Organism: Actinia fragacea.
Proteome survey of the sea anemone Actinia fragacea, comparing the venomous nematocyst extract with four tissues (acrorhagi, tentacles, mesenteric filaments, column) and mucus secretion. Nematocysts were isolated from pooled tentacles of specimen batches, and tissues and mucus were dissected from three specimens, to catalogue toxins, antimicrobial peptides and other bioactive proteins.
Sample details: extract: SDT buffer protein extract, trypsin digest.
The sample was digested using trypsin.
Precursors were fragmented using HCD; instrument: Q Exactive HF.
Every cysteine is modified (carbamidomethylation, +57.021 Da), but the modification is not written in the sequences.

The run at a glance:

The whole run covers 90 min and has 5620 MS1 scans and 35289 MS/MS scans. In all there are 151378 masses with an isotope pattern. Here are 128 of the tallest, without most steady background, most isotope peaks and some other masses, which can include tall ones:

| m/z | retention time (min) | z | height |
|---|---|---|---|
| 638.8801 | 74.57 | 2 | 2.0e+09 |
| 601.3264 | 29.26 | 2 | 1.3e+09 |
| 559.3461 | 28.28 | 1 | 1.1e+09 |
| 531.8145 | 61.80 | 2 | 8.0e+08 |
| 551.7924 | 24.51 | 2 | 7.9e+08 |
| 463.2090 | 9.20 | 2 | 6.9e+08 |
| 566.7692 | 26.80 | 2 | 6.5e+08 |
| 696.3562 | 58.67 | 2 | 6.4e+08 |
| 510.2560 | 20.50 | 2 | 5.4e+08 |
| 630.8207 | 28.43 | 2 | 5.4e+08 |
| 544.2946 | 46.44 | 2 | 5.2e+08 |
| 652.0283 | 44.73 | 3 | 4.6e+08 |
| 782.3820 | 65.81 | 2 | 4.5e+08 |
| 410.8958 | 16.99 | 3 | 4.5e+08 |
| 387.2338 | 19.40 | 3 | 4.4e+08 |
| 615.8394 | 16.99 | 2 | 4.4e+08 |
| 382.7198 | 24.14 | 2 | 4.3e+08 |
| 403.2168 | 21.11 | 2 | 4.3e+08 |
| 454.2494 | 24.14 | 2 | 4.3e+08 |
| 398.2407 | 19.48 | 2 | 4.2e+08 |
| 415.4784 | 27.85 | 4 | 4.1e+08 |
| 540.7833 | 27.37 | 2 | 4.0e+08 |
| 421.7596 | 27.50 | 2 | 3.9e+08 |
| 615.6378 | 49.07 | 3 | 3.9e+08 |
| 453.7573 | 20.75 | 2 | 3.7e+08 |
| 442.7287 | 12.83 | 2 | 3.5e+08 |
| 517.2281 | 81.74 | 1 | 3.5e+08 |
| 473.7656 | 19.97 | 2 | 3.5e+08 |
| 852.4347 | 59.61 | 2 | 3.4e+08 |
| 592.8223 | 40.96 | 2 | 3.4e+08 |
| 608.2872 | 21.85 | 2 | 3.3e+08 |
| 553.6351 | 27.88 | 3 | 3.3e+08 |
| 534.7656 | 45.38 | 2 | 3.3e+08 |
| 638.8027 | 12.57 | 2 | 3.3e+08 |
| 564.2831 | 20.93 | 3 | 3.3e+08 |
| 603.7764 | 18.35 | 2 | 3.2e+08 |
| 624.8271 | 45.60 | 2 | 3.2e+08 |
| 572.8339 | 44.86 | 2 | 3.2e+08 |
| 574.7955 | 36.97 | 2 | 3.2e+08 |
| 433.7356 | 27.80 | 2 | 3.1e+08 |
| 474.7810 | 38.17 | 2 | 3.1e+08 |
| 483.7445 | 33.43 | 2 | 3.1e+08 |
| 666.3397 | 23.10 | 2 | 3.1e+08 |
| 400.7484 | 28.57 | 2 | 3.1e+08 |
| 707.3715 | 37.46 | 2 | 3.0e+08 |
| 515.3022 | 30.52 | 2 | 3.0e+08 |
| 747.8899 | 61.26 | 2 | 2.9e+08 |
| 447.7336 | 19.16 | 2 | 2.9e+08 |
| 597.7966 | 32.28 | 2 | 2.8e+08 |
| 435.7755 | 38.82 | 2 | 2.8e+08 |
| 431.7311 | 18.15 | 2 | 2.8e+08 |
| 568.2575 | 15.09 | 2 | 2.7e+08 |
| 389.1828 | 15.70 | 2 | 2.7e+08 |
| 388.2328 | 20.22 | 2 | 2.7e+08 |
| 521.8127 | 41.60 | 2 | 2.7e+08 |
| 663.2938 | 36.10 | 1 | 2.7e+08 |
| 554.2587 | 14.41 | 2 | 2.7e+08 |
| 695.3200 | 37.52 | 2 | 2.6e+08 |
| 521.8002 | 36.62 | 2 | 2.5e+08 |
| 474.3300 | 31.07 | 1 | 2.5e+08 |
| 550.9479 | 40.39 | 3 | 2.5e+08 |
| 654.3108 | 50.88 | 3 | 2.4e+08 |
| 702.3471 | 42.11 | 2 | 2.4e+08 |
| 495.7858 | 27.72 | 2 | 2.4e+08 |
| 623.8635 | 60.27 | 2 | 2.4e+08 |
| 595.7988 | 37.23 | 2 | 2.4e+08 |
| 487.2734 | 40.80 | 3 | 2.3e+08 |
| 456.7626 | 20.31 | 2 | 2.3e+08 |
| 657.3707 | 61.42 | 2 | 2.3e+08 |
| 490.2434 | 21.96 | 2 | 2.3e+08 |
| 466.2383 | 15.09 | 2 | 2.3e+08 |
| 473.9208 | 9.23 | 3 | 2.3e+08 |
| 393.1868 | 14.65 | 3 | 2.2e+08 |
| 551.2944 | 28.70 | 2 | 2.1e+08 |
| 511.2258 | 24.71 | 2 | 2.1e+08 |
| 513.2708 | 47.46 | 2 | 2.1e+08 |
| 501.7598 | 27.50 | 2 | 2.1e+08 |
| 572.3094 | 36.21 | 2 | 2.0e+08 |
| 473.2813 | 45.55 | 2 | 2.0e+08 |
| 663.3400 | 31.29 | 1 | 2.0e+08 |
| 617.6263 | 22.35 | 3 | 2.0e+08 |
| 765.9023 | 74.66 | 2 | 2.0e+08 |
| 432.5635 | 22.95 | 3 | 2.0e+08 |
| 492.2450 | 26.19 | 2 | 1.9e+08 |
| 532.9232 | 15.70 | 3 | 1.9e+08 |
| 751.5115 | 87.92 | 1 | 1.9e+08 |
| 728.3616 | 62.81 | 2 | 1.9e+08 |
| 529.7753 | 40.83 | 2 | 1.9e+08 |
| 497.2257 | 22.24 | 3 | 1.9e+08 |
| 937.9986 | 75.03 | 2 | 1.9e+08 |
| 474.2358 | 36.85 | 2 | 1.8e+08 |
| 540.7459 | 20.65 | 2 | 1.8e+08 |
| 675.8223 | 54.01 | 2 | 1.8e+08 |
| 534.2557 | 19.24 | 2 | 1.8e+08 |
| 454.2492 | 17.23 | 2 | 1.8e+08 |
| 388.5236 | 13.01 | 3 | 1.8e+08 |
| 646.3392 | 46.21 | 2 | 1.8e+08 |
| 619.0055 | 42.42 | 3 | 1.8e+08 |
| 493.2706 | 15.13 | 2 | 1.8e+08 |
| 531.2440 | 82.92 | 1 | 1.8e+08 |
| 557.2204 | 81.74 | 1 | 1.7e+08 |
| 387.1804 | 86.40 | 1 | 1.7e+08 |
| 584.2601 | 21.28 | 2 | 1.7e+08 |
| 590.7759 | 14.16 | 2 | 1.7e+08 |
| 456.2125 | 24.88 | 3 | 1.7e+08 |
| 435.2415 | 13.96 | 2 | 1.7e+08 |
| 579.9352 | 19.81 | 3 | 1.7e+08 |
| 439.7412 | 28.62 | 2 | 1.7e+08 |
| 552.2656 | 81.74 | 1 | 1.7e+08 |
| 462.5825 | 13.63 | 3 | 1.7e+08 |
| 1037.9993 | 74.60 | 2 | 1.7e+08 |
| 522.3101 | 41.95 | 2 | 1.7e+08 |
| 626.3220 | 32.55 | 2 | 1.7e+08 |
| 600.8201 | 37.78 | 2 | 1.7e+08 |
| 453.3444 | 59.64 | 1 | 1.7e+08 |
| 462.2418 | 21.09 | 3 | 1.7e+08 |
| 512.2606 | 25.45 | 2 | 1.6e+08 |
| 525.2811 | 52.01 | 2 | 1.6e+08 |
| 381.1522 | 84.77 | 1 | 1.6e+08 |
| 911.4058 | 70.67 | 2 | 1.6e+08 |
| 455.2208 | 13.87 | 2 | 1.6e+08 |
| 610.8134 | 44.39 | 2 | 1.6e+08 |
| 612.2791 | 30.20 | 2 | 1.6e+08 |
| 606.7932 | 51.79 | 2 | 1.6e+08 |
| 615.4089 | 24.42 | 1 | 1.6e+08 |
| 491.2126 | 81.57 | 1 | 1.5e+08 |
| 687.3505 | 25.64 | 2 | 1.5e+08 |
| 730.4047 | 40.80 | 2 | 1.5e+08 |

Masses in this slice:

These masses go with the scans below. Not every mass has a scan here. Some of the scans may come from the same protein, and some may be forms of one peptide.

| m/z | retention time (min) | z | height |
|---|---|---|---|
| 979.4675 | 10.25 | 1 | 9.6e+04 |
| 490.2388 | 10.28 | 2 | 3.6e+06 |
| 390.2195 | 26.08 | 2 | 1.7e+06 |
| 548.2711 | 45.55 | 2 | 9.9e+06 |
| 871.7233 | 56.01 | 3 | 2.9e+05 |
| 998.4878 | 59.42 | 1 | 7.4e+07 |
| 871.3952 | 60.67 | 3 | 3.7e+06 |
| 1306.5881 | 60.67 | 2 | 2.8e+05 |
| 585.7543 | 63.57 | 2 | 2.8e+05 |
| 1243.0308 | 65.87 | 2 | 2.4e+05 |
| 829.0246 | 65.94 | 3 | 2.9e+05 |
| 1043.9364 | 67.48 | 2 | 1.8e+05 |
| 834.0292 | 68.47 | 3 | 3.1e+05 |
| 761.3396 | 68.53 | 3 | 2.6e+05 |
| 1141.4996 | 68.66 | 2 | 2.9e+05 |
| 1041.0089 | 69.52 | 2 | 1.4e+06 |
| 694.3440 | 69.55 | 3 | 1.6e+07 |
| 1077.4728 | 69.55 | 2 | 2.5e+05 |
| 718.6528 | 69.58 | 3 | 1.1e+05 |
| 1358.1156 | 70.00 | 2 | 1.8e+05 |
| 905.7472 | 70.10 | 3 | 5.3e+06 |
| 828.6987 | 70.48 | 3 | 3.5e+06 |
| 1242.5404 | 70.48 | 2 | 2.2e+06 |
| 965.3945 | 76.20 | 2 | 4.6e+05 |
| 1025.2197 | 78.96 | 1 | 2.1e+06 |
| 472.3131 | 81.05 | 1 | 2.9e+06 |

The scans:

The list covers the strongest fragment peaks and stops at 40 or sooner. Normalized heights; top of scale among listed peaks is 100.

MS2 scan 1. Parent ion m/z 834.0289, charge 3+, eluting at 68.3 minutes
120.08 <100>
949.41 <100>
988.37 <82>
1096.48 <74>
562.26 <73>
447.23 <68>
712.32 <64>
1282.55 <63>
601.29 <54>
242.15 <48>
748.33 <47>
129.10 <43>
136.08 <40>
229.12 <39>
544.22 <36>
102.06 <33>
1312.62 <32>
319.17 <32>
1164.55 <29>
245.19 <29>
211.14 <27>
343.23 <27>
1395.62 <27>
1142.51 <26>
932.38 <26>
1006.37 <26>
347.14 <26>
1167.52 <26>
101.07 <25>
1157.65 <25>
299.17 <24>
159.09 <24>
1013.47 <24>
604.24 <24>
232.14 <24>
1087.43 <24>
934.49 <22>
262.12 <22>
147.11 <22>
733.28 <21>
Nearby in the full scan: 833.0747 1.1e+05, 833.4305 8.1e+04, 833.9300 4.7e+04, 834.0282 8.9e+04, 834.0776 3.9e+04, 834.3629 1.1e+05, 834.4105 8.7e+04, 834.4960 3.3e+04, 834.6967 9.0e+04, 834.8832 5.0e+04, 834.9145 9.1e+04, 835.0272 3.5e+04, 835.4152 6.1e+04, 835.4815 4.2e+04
Marked peaks: y2 +GR 232.14; y3 +S 319.17; y4 +Q 447.23; y5 +D 562.26; y6 +W 748.33; y8 +NS 949.41; y9 +F 1096.48; y10 +A 1167.52; y11 +D 1282.55; y12 +L 1395.62; b3 +M(+15.99)AQ 347.14; b5 +EQ 604.24; b6 +E 733.28; b9 +EGS 1006.37; y8-NH3 932.38; b9-H2O 988.37; b10-H2O 1087.43; int LD 229.12; int FN 262.12; Q immonium 101.07; E immonium 102.06; F immonium 120.08; W immonium 159.09
Candidates, best first:
* M(+15.99)AQEQEEGSVLDAFNSWDQSGR [99%]
Source protein: Calmodulin-like protein 12 (LOC116305655, A0A6P8IVY0, Actinia tenebrosa)

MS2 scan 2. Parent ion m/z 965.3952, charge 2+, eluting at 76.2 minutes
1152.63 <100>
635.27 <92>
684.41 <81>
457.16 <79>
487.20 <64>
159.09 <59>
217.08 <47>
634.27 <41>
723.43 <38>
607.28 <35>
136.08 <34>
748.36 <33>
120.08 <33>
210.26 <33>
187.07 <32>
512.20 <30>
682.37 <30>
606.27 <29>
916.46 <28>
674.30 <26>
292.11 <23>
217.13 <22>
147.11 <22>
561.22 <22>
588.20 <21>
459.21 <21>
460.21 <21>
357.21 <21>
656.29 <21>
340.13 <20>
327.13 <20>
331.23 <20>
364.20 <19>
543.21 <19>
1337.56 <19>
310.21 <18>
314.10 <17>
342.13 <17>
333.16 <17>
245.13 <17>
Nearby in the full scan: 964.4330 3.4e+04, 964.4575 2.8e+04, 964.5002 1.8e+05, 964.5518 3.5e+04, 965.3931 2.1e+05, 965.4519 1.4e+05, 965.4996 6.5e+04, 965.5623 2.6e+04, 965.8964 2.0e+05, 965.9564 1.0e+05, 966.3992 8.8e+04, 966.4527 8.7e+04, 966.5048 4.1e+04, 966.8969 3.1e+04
Marked peaks: y3 +SEG 292.11; b6 561.22; b7 +I 674.30; b13 1337.56; y2-H2O 187.07; b4-H2O 327.13; b6-H2O 543.21; b7-H2O 656.29; int AFN 333.16; int ESEI 459.21; F immonium 120.08; W immonium 159.09
Candidates, best first:
* AGSESEIMEAFNAWDSEG [60%]
Source protein: Calmodulin-like protein 12 (LOC116305655, A0A6P8IVY0, Actinia tenebrosa), if the peptide is right

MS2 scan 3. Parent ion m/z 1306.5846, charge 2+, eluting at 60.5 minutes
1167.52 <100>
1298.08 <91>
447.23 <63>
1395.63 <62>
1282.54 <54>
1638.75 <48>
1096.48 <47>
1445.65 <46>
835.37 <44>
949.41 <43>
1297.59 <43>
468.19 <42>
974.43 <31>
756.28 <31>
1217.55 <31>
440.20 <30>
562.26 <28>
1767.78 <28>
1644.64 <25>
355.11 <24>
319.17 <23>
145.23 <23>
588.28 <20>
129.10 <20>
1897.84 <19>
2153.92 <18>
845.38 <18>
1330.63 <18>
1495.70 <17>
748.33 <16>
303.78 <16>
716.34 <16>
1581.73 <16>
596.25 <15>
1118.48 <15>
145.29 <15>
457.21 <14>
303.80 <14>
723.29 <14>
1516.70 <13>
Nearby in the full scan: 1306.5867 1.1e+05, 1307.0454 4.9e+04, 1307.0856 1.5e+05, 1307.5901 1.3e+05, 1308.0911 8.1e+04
Against scan 1, the neutral mass is about 112.09 Da heavier. The peaks in common include scan 1's y4, y5, y6, y8, y9, y10, y11 and y12. Shifted by that mass: scan 1's b5 to 716.34 (b6 here), b6 to 845.38 (b7 here), b9 to 1118.48 (b10 here).
Marked peaks: y3 +SGR 319.17; y4 +Q 447.23; y5 +D 562.26; y6 +W 748.33; y7 +S 835.37; y8 +N 949.41; y9 +F 1096.48; y10 +A 1167.52; y11 +D 1282.54; y12 +L 1395.63; y14 +SV 1581.73; y15 +G 1638.75; y16 +E 1767.78; y19 +EQE 2153.92; b5 588.28; b6 +Q 716.34; b7 +E 845.38; b8 +E 974.43; b10 +GS 1118.48; b11 +V 1217.55; b12 +L 1330.63; b13 +D 1445.65; b14 +A 1516.70; p-H2O²⁺ 1297.59; p-NH3²⁺ 1298.08; int AQEQ 457.21
Candidates, best first:
* KMAQEQEEGSVLDAFNSWDQSGR [90%]
Source protein: Calmodulin-like protein 12 (LOC116305655, A0A6P8IVY0, Actinia tenebrosa)

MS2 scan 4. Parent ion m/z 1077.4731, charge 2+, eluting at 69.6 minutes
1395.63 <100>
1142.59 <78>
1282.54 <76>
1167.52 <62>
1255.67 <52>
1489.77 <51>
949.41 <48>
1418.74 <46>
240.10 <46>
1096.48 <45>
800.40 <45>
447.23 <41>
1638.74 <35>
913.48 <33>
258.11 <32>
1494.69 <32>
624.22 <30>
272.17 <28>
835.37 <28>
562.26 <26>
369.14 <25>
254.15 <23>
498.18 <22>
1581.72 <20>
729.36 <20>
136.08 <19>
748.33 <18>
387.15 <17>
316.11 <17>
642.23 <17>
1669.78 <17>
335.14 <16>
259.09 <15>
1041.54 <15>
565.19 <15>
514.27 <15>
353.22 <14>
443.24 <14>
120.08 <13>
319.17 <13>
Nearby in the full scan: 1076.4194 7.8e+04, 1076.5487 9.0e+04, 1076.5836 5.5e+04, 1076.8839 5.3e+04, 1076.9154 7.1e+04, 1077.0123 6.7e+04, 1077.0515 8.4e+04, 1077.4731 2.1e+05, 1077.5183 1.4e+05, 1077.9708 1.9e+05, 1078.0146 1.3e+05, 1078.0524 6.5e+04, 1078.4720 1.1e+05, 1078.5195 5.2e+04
Relative to scan 3, the neutral mass is about 458.22 Da lighter. Recurring here: scan 3's y7, y8, y9, y10, y11, y12, y14 and y15. Moved by the same mass: that scan's b6 to 258.11 (b2 here), b7 to 387.15 (b3 here).
Marked peaks: y3 +SGR 319.17; y4 +Q 447.23; y5 +D 562.26; y6 +W 748.33; y7 +S 835.37; y8 +N 949.41; y9 +F 1096.48; y10 +A 1167.52; y11 +D 1282.54; y12 +L 1395.63; y13 +V 1494.69; y14 +S 1581.72; y15 +G 1638.74; b2 +EQ 258.11; b3 +E 387.15; b2-H2O 240.10; b3-H2O 369.14; b4-H2O 498.18; b6-H2O 642.23; int EE 259.09; int EEG 316.11; F immonium 120.08
Candidates, best first:
* EQEEGSVLDAFNSWDQSGR [99%]
Source protein: Calmodulin-like protein 12 (LOC116305655, A0A6P8IVY0, Actinia tenebrosa)

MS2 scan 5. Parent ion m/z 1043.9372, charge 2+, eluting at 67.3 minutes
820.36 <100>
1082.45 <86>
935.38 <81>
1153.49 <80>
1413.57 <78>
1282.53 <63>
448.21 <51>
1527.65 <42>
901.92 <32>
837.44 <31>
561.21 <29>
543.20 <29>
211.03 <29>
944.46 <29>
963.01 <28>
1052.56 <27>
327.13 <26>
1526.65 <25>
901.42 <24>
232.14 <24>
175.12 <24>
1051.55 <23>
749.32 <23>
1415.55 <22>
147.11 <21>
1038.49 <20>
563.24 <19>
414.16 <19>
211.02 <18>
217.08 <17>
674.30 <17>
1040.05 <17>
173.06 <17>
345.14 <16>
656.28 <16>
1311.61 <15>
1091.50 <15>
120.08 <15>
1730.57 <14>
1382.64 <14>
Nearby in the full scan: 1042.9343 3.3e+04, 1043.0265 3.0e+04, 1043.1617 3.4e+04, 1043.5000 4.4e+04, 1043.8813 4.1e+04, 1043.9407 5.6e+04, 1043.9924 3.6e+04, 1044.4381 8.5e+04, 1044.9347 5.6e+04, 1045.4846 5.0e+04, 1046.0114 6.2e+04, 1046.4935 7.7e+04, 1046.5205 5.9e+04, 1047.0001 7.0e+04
Marked peaks: y1 +R 175.12; y2 +G 232.14; y4 +SE 448.21; y5 +D 563.24; y6 +W 749.32; y7 +A 820.36; y8 +N(+0.98) 935.38; y9 +F 1082.45; y10 +A 1153.49; y11 +E 1282.53; y12 +M 1413.57; y13 +I 1526.65; b4 345.14; b6 +SE 561.21; b7 +I 674.30; b4-H2O 327.13; b5-H2O 414.16; b6-H2O 543.20; b7-H2O 656.28; int SE 217.08; F immonium 120.08; y13 M+1 1527.65
Candidates, best first:
* AGSESEIMEAFN(+0.98)AWDSEGR [99%]
Source protein: Calmodulin-like protein 12 (LOC116305655, A0A6P8IVY0, Actinia tenebrosa)

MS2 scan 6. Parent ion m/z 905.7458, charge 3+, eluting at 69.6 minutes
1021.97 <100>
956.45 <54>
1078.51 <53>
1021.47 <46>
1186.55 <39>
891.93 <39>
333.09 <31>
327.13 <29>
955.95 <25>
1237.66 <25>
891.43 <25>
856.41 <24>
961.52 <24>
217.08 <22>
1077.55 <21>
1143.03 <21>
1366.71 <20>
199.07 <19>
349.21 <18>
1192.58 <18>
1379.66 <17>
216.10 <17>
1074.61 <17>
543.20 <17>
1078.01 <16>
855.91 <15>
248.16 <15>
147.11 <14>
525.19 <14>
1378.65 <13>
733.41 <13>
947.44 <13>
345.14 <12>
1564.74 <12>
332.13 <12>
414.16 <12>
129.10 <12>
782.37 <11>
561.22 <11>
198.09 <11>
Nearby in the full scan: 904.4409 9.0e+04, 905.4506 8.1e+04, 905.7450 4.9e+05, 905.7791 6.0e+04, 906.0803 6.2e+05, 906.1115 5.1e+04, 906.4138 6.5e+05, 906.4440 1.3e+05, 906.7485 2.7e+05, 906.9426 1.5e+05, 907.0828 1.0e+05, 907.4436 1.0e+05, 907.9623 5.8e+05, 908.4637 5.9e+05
Marked peaks: y1 +K 147.11; y2 +T 248.16; y3 +T 349.21; y10 1077.55; y11 +D 1192.58; y12 +W 1378.65; y14²⁺ +NA 782.37; y15²⁺ +F 855.91; y16²⁺ +A 891.43; y17²⁺ +E 955.95; y18²⁺ +M 1021.47; y19²⁺ +I 1078.01; b3 +AGS 216.10; b4 +E 345.14; b6 +SE 561.22; y1-H2O 129.10; y17-NH3²⁺ 947.44; b3-H2O 198.09; b4-H2O 327.13; b5-H2O 414.16; b6-H2O 543.20; int MEA 332.13; y15²⁺ M+1 856.41; y16²⁺ M+1 891.93; y17²⁺ M+1 956.45; y18²⁺ M+1 1021.97; y12 M+1 1379.66
Candidates, best first:
* AGSESEIMEAFNAWDSEGRGEITTK [99%]
Source protein: Calmodulin-like protein 12 (LOC116305655, A0A6P8IVY0, Actinia tenebrosa)

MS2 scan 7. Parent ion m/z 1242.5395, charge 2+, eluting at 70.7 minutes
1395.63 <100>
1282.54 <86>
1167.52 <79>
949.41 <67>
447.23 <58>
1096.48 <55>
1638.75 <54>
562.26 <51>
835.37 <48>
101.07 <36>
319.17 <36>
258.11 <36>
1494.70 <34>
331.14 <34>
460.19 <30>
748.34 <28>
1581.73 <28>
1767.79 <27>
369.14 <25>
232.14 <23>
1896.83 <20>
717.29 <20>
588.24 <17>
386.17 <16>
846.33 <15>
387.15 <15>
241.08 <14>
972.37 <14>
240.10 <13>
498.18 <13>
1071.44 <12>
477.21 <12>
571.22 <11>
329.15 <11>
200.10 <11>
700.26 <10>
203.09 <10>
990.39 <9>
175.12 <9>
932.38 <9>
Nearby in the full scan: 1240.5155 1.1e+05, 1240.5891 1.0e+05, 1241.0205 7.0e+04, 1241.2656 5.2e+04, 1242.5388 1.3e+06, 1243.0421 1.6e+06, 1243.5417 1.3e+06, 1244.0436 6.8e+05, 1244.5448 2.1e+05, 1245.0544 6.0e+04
Compared with scan 1, the neutral mass is about 16.00 Da lighter. The peaks in common include scan 1's y4, y5, y6, y8, y9, y10, y11 and y12. Shifted by that mass: scan 1's b3 to 331.14, b5 to 588.24, b6 to 717.29, b9 to 990.39.
Marked peaks: y1 +R 175.12; y2 +G 232.14; y3 +S 319.17; y4 +Q 447.23; y5 +D 562.26; y6 +W 748.34; y7 +S 835.37; y8 +N 949.41; y9 +F 1096.48; y10 +A 1167.52; y11 +D 1282.54; y12 +L 1395.63; y13 +V 1494.70; y14 +S 1581.73; y15 +G 1638.75; y16 +E 1767.79; y17 +E 1896.83; b2 +MA 203.09; b3 +Q 331.14; b4 +E 460.19; b5 +Q 588.24; b6 +E 717.29; b7 +E 846.33; b9 +GS 990.39; y8-NH3 932.38; b5-NH3 571.22; b6-NH3 700.26; b9-H2O 972.37; b10-H2O 1071.44; int AQ 200.10; int QE-H2O 240.10; int QE 258.11; int AQE 329.15; int EQE-H2O 369.14; int QEQ 386.17; int EQE 387.15; Q immonium 101.07
Candidates, best first:
* MAQEQEEGSVLDAFNSWDQSGR [99%]
Source protein: Calmodulin-like protein 12 (LOC116305655, A0A6P8IVY0, Actinia tenebrosa)

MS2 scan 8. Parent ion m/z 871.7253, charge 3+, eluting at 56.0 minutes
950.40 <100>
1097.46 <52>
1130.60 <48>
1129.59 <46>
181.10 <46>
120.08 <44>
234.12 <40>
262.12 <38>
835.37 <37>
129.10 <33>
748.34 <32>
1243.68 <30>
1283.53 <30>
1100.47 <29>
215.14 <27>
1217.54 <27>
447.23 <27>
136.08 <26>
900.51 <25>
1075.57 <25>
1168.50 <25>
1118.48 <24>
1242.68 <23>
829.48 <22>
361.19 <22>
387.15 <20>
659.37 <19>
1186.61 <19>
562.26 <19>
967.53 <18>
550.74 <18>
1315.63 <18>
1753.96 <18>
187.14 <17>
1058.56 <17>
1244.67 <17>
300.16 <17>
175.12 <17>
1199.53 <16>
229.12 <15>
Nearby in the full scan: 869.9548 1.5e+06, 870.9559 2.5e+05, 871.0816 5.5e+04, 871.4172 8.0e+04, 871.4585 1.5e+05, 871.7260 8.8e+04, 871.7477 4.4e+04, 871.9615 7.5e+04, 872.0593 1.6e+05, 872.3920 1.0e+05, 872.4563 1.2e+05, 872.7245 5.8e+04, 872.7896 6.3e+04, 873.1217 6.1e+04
Relative to scan 3, this peptide measures about 1.00 Da heavier. Recurring here: that scan's b10, b11, y4, y5, y6 and y7. Moved by the same mass: that scan's y8 to 950.40, y9 to 1097.46, y10 to 1168.50, y11 to 1283.53.
Marked peaks: y1 +R 175.12; y4 +QSG 447.23; y5 +D 562.26; y6 +W 748.34; y7 +S 835.37; y8 +N(+0.98) 950.40; y9 +F 1097.46; y10 +A 1168.50; y11 +D 1283.53; b10 1118.48; b11 +V 1217.54; b10-H2O 1100.47; b10-H2O²⁺ 550.74; b11-H2O 1199.53; int LD 229.12; int LDA 300.16; int EQE 387.15; F immonium 120.08
Candidates, best first:
* KMAQEQEEGSVLDAFN(+0.98)SWDQSGR [99%]
Source protein: Calmodulin-like protein 12 (LOC116305655, A0A6P8IVY0, Actinia tenebrosa)

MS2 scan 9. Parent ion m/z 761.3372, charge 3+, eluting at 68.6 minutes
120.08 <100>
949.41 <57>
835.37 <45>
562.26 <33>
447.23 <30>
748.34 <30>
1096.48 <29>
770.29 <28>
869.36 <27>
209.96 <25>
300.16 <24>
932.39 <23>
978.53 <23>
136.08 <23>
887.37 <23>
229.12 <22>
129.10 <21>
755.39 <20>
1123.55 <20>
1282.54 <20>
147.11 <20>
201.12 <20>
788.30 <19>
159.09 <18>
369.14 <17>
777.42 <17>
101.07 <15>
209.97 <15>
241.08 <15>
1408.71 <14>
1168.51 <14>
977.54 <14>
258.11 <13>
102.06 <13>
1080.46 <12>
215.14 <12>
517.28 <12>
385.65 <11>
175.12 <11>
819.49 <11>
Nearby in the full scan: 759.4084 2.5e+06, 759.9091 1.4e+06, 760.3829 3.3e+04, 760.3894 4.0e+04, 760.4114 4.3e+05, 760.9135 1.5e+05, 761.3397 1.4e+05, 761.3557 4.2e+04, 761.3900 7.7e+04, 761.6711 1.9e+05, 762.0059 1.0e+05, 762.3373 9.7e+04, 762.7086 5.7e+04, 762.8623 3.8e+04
Against scan 4, the neutral mass is about 128.06 Da heavier. Recurring here: that scan's y4, y5, y6, y7, y8, y9 and y11.
Marked peaks: y1 +R 175.12; y4 +QSG 447.23; y5 +D 562.26; y6 +W 748.34; y7 +S 835.37; y8 +N 949.41; y9 +F 1096.48; y11 +DA 1282.54; b2 +QE 258.11; b7 788.30; b8 +V 887.37; y8-NH3 932.39; b2-NH3 241.08; b3-NH3 369.14; b7-H2O 770.29; b8-H2O 869.36; b11-H2O 1168.51; a1 101.07; int LD-CO 201.12; int LD 229.12; int LDA 300.16; E immonium 102.06; F immonium 120.08; W immonium 159.09
Candidates, best first:
* QEQEEGSVLDAFNSWDQSGR [99%]
Source protein: Calmodulin-like protein 12 (LOC116305655, A0A6P8IVY0, Actinia tenebrosa)

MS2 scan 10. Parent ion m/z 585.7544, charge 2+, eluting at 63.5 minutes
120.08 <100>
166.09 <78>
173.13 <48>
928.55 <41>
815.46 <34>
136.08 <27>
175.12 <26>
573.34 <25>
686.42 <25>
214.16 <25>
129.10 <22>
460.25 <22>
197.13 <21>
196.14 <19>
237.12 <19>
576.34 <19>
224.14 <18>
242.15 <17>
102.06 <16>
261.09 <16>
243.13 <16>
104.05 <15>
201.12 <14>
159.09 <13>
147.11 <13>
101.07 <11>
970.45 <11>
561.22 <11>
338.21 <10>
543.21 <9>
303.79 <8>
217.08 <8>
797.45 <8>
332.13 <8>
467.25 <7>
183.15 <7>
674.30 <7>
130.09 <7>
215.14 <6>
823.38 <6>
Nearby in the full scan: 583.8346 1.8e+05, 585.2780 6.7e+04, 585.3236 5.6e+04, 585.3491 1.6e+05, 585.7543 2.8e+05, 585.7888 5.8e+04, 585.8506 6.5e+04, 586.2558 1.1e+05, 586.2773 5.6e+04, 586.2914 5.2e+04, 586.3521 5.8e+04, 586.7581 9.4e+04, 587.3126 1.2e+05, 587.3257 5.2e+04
Relative to scan 5, this peptide measures about 916.37 Da lighter. Recurring here: that scan's b6 and b7. Shifted by that mass: scan 5's y9 to 166.09 (y1 here), y10 to 237.12 (y2 here).
Marked peaks: y1 +F 166.09; y2 +A 237.12; b6 561.22; b7 +I 674.30; b6-H2O 543.21; a2 101.07; int MEA 332.13; E immonium 102.06; M immonium 104.05; F immonium 120.08
Candidates, best first:
* AGSESEIMEAF [85%]
Source protein: Calmodulin-like protein 12 (LOC116305655, A0A6P8IVY0, Actinia tenebrosa)

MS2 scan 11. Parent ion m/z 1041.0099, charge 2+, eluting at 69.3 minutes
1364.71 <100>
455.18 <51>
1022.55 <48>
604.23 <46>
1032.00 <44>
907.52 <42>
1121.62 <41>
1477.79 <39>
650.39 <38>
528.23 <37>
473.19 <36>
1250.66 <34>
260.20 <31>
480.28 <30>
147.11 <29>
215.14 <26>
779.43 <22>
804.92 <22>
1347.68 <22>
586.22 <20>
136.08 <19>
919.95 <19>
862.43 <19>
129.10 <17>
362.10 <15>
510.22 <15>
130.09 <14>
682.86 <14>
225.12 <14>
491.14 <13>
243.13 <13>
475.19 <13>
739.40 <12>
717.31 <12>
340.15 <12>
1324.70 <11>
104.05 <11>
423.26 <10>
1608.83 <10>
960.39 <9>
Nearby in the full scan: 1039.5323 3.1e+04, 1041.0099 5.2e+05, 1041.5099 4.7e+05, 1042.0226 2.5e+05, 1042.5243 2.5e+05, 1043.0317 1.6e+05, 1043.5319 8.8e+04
Marked peaks: y1 +K 147.11; y2 +I 260.20; y3 +Y 423.26; y4 +G 480.28; y6 +GL 650.39; y7 +E 779.43; y8 +K 907.52; y9 +D 1022.55; y10 +V 1121.62; y11 +E 1250.66; y12 +N 1364.71; y12²⁺ 682.86; y13 +I 1477.79; y13²⁺ 739.40; y14 +M 1608.83; y14²⁺ 804.92; y15²⁺ +D 862.43; y16²⁺ +D 919.95; b2 +EL 243.13; b4 +DD 473.19; b5 +M 604.23; b6 +I 717.31; b8 +NE 960.39; y1-H2O 129.10; y1-NH3 130.09; y12-NH3 1347.68; b2-H2O 225.12; b3-H2O 340.15; b4-H2O 455.18; b5-H2O 586.22; a2 215.14; p-H2O²⁺ 1032.00; int DDM 362.10; int LDDM 475.19; M immonium 104.05; Y immonium 136.08
Candidates, best first:
* ELDDMINEVDKEGLGYIK [99%]
Source protein: Calmodulin-like protein 12 (LOC116305655, A0A6P8IVY0, Actinia tenebrosa)

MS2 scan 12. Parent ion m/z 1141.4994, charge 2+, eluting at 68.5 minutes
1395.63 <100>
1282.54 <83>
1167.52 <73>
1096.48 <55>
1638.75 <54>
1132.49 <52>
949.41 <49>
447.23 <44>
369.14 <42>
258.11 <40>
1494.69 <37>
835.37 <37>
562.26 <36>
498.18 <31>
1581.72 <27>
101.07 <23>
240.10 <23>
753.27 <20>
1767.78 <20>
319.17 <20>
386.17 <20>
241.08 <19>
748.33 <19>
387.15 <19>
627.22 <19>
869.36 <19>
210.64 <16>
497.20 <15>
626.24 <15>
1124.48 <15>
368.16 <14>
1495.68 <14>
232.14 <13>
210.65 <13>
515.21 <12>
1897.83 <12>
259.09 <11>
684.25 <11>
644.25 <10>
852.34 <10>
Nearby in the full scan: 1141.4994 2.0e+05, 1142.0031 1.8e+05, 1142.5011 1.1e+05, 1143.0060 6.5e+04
Same neutral mass as scan 9, at another charge and at about the same time. The peaks in common include scan 9's b2, y4, y5, y6, y7, y8, y9 and y11.
Marked peaks: y2 +GR 232.14; y3 +S 319.17; y4 +Q 447.23; y5 +D 562.26; y6 +W 748.33; y7 +S 835.37; y8 +N 949.41; y9 +F 1096.48; y10 +A 1167.52; y11 +D 1282.54; y12 +L 1395.63; y13 +V 1494.69; y14 +S 1581.72; y15 +G 1638.75; y16 +E 1767.78; b2 +QE 258.11; b3 +Q 386.17; b4 +E 515.21; b5 +E 644.25; b2-H2O 240.10; b2-NH3 241.08; b3-H2O 368.16; b3-NH3 369.14; b4-H2O 497.20; b4-NH3 498.18; b5-H2O 626.24; b5-NH3 627.22; b6-NH3 684.25; b8-H2O 869.36; a1 101.07; p-H2O²⁺ 1132.49; int EE 259.09; int EQE 387.15
Candidates, best first:
* QEQEEGSVLDAFNSWDQSGR [99%]
Source protein: Calmodulin-like protein 12 (LOC116305655, A0A6P8IVY0, Actinia tenebrosa)

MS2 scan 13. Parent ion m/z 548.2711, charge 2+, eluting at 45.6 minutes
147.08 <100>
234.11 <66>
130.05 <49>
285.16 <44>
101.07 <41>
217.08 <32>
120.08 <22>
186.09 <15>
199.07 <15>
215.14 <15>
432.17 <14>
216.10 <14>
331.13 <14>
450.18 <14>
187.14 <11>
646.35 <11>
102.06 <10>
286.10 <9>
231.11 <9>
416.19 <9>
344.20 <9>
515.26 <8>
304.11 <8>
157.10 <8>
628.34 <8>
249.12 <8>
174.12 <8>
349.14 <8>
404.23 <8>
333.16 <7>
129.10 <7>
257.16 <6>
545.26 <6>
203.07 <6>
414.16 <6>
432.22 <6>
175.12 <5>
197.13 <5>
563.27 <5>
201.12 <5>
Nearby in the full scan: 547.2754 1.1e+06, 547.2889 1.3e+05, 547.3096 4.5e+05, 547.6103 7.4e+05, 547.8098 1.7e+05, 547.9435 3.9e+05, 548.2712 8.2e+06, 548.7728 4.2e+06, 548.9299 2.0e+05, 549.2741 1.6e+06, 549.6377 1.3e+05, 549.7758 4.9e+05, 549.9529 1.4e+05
Marked peaks: y1 +Q 147.08; y2 +S 234.11; y3 +D 349.14; y4 +T 450.18; y5 +L 563.27; b2 +VG 157.10; b3 +Q 285.16; b4 +F 432.22; b6 +TL 646.35; y1-NH3 130.05; y2-H2O 216.10; y2-NH3 217.08; y3-H2O 331.13; y4-H2O 432.17; y5-H2O 545.26; b5-H2O 515.26; b6-H2O 628.34; a2 129.10; a3 257.16; a4 404.23; int GQ 186.09; int TL-CO 187.14; int TL-H2O 197.13; int DS 203.07; int TL 215.14; int FT-H2O 231.11; int FT 249.12; int TDS-H2O 286.10; int TDS 304.11; int GQF 333.16; Q immonium 101.07; F immonium 120.08
Candidates, best first:
* VGQFTLTDSQ [99%]
Source protein: Calmodulin-like protein 12 (LOC116305655, A0A6P8IVY0, Actinia tenebrosa)

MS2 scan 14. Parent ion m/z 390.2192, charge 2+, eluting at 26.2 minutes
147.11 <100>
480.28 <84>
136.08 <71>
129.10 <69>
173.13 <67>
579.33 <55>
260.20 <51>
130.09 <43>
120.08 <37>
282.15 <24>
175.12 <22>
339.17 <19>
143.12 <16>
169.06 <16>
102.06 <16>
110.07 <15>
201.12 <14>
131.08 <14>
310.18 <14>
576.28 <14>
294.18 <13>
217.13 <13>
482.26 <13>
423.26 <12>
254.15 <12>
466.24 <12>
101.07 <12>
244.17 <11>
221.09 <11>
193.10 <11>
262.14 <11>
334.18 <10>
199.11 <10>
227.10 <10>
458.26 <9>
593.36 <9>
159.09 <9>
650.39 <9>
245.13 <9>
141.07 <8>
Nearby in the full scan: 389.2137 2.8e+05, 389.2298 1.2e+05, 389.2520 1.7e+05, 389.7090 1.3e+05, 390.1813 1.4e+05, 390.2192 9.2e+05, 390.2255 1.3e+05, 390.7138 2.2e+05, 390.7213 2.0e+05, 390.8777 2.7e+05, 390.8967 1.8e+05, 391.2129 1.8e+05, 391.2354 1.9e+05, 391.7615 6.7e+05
Against scan 11, the neutral mass is about 1301.58 Da lighter. Recurring here: that scan's y1, y2, y3, y4 and y6.
Marked peaks: y1 +K 147.11; y2 +I 260.20; y3 +Y 423.26; y4 +G 480.28; y5 +L 593.36; y6 +G 650.39; y1-H2O 129.10; y1-NH3 130.09; b2-H2O 169.06; b3-H2O 282.15; b4-H2O 339.17; a1 102.06; int GY-CO 193.10; int GY 221.09; int LGY 334.18; Y immonium 136.08
Candidates, best first:
* EGLGYIK [99%]
Source protein: Calmodulin-like protein 12 (LOC116305655, A0A6P8IVY0, Actinia tenebrosa)

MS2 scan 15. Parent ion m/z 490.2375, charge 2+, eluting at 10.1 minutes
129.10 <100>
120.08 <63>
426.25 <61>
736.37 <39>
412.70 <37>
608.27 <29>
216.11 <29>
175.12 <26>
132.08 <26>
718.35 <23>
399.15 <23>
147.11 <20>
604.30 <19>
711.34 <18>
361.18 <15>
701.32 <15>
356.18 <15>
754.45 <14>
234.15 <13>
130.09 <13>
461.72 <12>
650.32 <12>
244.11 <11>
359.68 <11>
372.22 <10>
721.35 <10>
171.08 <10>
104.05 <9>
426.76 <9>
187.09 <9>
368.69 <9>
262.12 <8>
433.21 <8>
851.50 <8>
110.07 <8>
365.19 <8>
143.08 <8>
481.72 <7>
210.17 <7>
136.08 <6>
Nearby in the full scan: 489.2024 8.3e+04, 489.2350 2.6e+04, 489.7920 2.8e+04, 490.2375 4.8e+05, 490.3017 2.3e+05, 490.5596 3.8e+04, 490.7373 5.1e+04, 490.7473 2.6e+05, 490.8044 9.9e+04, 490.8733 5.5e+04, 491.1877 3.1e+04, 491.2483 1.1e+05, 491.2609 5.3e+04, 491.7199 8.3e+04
Marked peaks: y1 +K 147.11; y2 +S 234.15; y3 +M 365.19; y5 +NE 608.27; y6 +K 736.37; y6²⁺ 368.69; y7²⁺ +W 461.72; b2 +GW 244.11; y1-H2O 129.10; y1-NH3 130.09; y6-H2O²⁺ 359.68; a2 216.11; p-NH3²⁺ 481.72; M immonium 104.05
Candidates, best first:
* GWKNEMSK [99%]
Source protein: Calmodulin-like protein 12 (LOC116305655, A0A6P8IVY0, Actinia tenebrosa)

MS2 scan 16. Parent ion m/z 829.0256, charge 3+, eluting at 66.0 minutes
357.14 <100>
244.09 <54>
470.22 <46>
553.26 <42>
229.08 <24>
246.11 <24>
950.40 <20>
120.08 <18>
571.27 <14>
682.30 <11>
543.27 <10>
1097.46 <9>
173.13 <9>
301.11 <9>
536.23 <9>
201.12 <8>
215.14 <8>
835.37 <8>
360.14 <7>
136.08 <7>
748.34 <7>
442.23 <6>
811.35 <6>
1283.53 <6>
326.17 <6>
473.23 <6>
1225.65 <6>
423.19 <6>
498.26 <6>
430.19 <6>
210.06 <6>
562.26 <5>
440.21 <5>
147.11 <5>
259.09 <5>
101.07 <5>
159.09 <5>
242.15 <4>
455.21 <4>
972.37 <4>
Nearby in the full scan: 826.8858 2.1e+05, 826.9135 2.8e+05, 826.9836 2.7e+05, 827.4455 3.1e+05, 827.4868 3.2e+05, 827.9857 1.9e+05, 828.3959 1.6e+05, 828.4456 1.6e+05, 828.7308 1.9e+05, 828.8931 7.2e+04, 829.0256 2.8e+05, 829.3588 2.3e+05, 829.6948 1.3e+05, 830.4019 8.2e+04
Against scan 7, the neutral mass is about 0.99 Da heavier. Shared peaks include scan 7's y5, y6 and y7. Shifted by that mass: that scan's y8 to 950.40, y9 to 1097.46, y11 to 1283.53.
Marked peaks: y5 562.26; y6 +W 748.34; y7 +S 835.37; y8 +N(+0.98) 950.40; y9 +F 1097.46; y11 +DA 1283.53; b9-H2O 972.37; Q immonium 101.07; F immonium 120.08; W immonium 159.09
Candidates, best first:
* MAQEQEEGSVLDAFN(+0.98)SWDQSGR [90%]
Source protein: Calmodulin-like protein 12 (LOC116305655, A0A6P8IVY0, Actinia tenebrosa)

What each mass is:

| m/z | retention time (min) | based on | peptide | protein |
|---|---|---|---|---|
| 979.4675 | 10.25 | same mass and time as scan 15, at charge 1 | GWKNEMSK | Calmodulin-like protein 12 (A0A6P8IVY0) |
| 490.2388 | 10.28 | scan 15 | GWKNEMSK | Calmodulin-like protein 12 (A0A6P8IVY0) |
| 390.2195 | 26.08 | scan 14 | EGLGYIK | Calmodulin-like protein 12 (A0A6P8IVY0) |
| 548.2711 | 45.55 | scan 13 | VGQFTLTDSQ | Calmodulin-like protein 12 (A0A6P8IVY0) |
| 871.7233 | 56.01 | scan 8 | KMAQEQEEGSVLDAFN(+0.98)SWDQSGR | Calmodulin-like protein 12 (A0A6P8IVY0) |
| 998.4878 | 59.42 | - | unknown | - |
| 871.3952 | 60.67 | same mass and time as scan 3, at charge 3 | KMAQEQEEGSVLDAFNSWDQSGR | Calmodulin-like protein 12 (A0A6P8IVY0) |
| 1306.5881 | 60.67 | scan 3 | KMAQEQEEGSVLDAFNSWDQSGR | Calmodulin-like protein 12 (A0A6P8IVY0) |
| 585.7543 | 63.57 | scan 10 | AGSESEIMEAF | Calmodulin-like protein 12 (A0A6P8IVY0) |
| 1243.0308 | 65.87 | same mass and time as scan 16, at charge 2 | MAQEQEEGSVLDAFN(+0.98)SWDQSGR | Calmodulin-like protein 12 (A0A6P8IVY0) |
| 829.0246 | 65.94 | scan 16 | MAQEQEEGSVLDAFN(+0.98)SWDQSGR | Calmodulin-like protein 12 (A0A6P8IVY0) |
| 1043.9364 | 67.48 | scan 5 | AGSESEIMEAFN(+0.98)AWDSEGR | Calmodulin-like protein 12 (A0A6P8IVY0) |
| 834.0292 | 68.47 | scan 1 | M(+15.99)AQEQEEGSVLDAFNSWDQSGR | Calmodulin-like protein 12 (A0A6P8IVY0) |
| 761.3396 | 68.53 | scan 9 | QEQEEGSVLDAFNSWDQSGR | Calmodulin-like protein 12 (A0A6P8IVY0) |
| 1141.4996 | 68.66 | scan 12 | QEQEEGSVLDAFNSWDQSGR | Calmodulin-like protein 12 (A0A6P8IVY0) |
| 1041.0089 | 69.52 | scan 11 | ELDDMINEVDKEGLGYIK | Calmodulin-like protein 12 (A0A6P8IVY0) |
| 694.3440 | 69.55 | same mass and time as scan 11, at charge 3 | ELDDMINEVDKEGLGYIK | Calmodulin-like protein 12 (A0A6P8IVY0) |
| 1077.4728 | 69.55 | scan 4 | EQEEGSVLDAFNSWDQSGR | Calmodulin-like protein 12 (A0A6P8IVY0) |
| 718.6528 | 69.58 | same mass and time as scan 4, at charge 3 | EQEEGSVLDAFNSWDQSGR | Calmodulin-like protein 12 (A0A6P8IVY0) |
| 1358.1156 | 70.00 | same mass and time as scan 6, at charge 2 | AGSESEIMEAFNAWDSEGRGEITTK | Calmodulin-like protein 12 (A0A6P8IVY0) |
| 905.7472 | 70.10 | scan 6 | AGSESEIMEAFNAWDSEGRGEITTK | Calmodulin-like protein 12 (A0A6P8IVY0) |
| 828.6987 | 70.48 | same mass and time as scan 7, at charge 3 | MAQEQEEGSVLDAFNSWDQSGR | Calmodulin-like protein 12 (A0A6P8IVY0) |
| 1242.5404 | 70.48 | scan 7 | MAQEQEEGSVLDAFNSWDQSGR | Calmodulin-like protein 12 (A0A6P8IVY0) |
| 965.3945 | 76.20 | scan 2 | AGSESEIMEAFNAWDSEG (uncertain) | Calmodulin-like protein 12 (A0A6P8IVY0), if the peptide is right |
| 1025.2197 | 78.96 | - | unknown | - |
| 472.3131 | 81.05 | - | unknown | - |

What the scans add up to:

- Scans 1, 3, 4, 5, 6, 7, 8, 9, 10, 11, 12, 13, 14, 15 and 16: 11 peptides of Calmodulin-like protein 12 (LOC116305655, A0A6P8IVY0, Actinia tenebrosa). These scans cover residues 2-11, 78-100, 181-188, 229-246 and 260-284 of its 327 residues. Scan 2 may belong here too.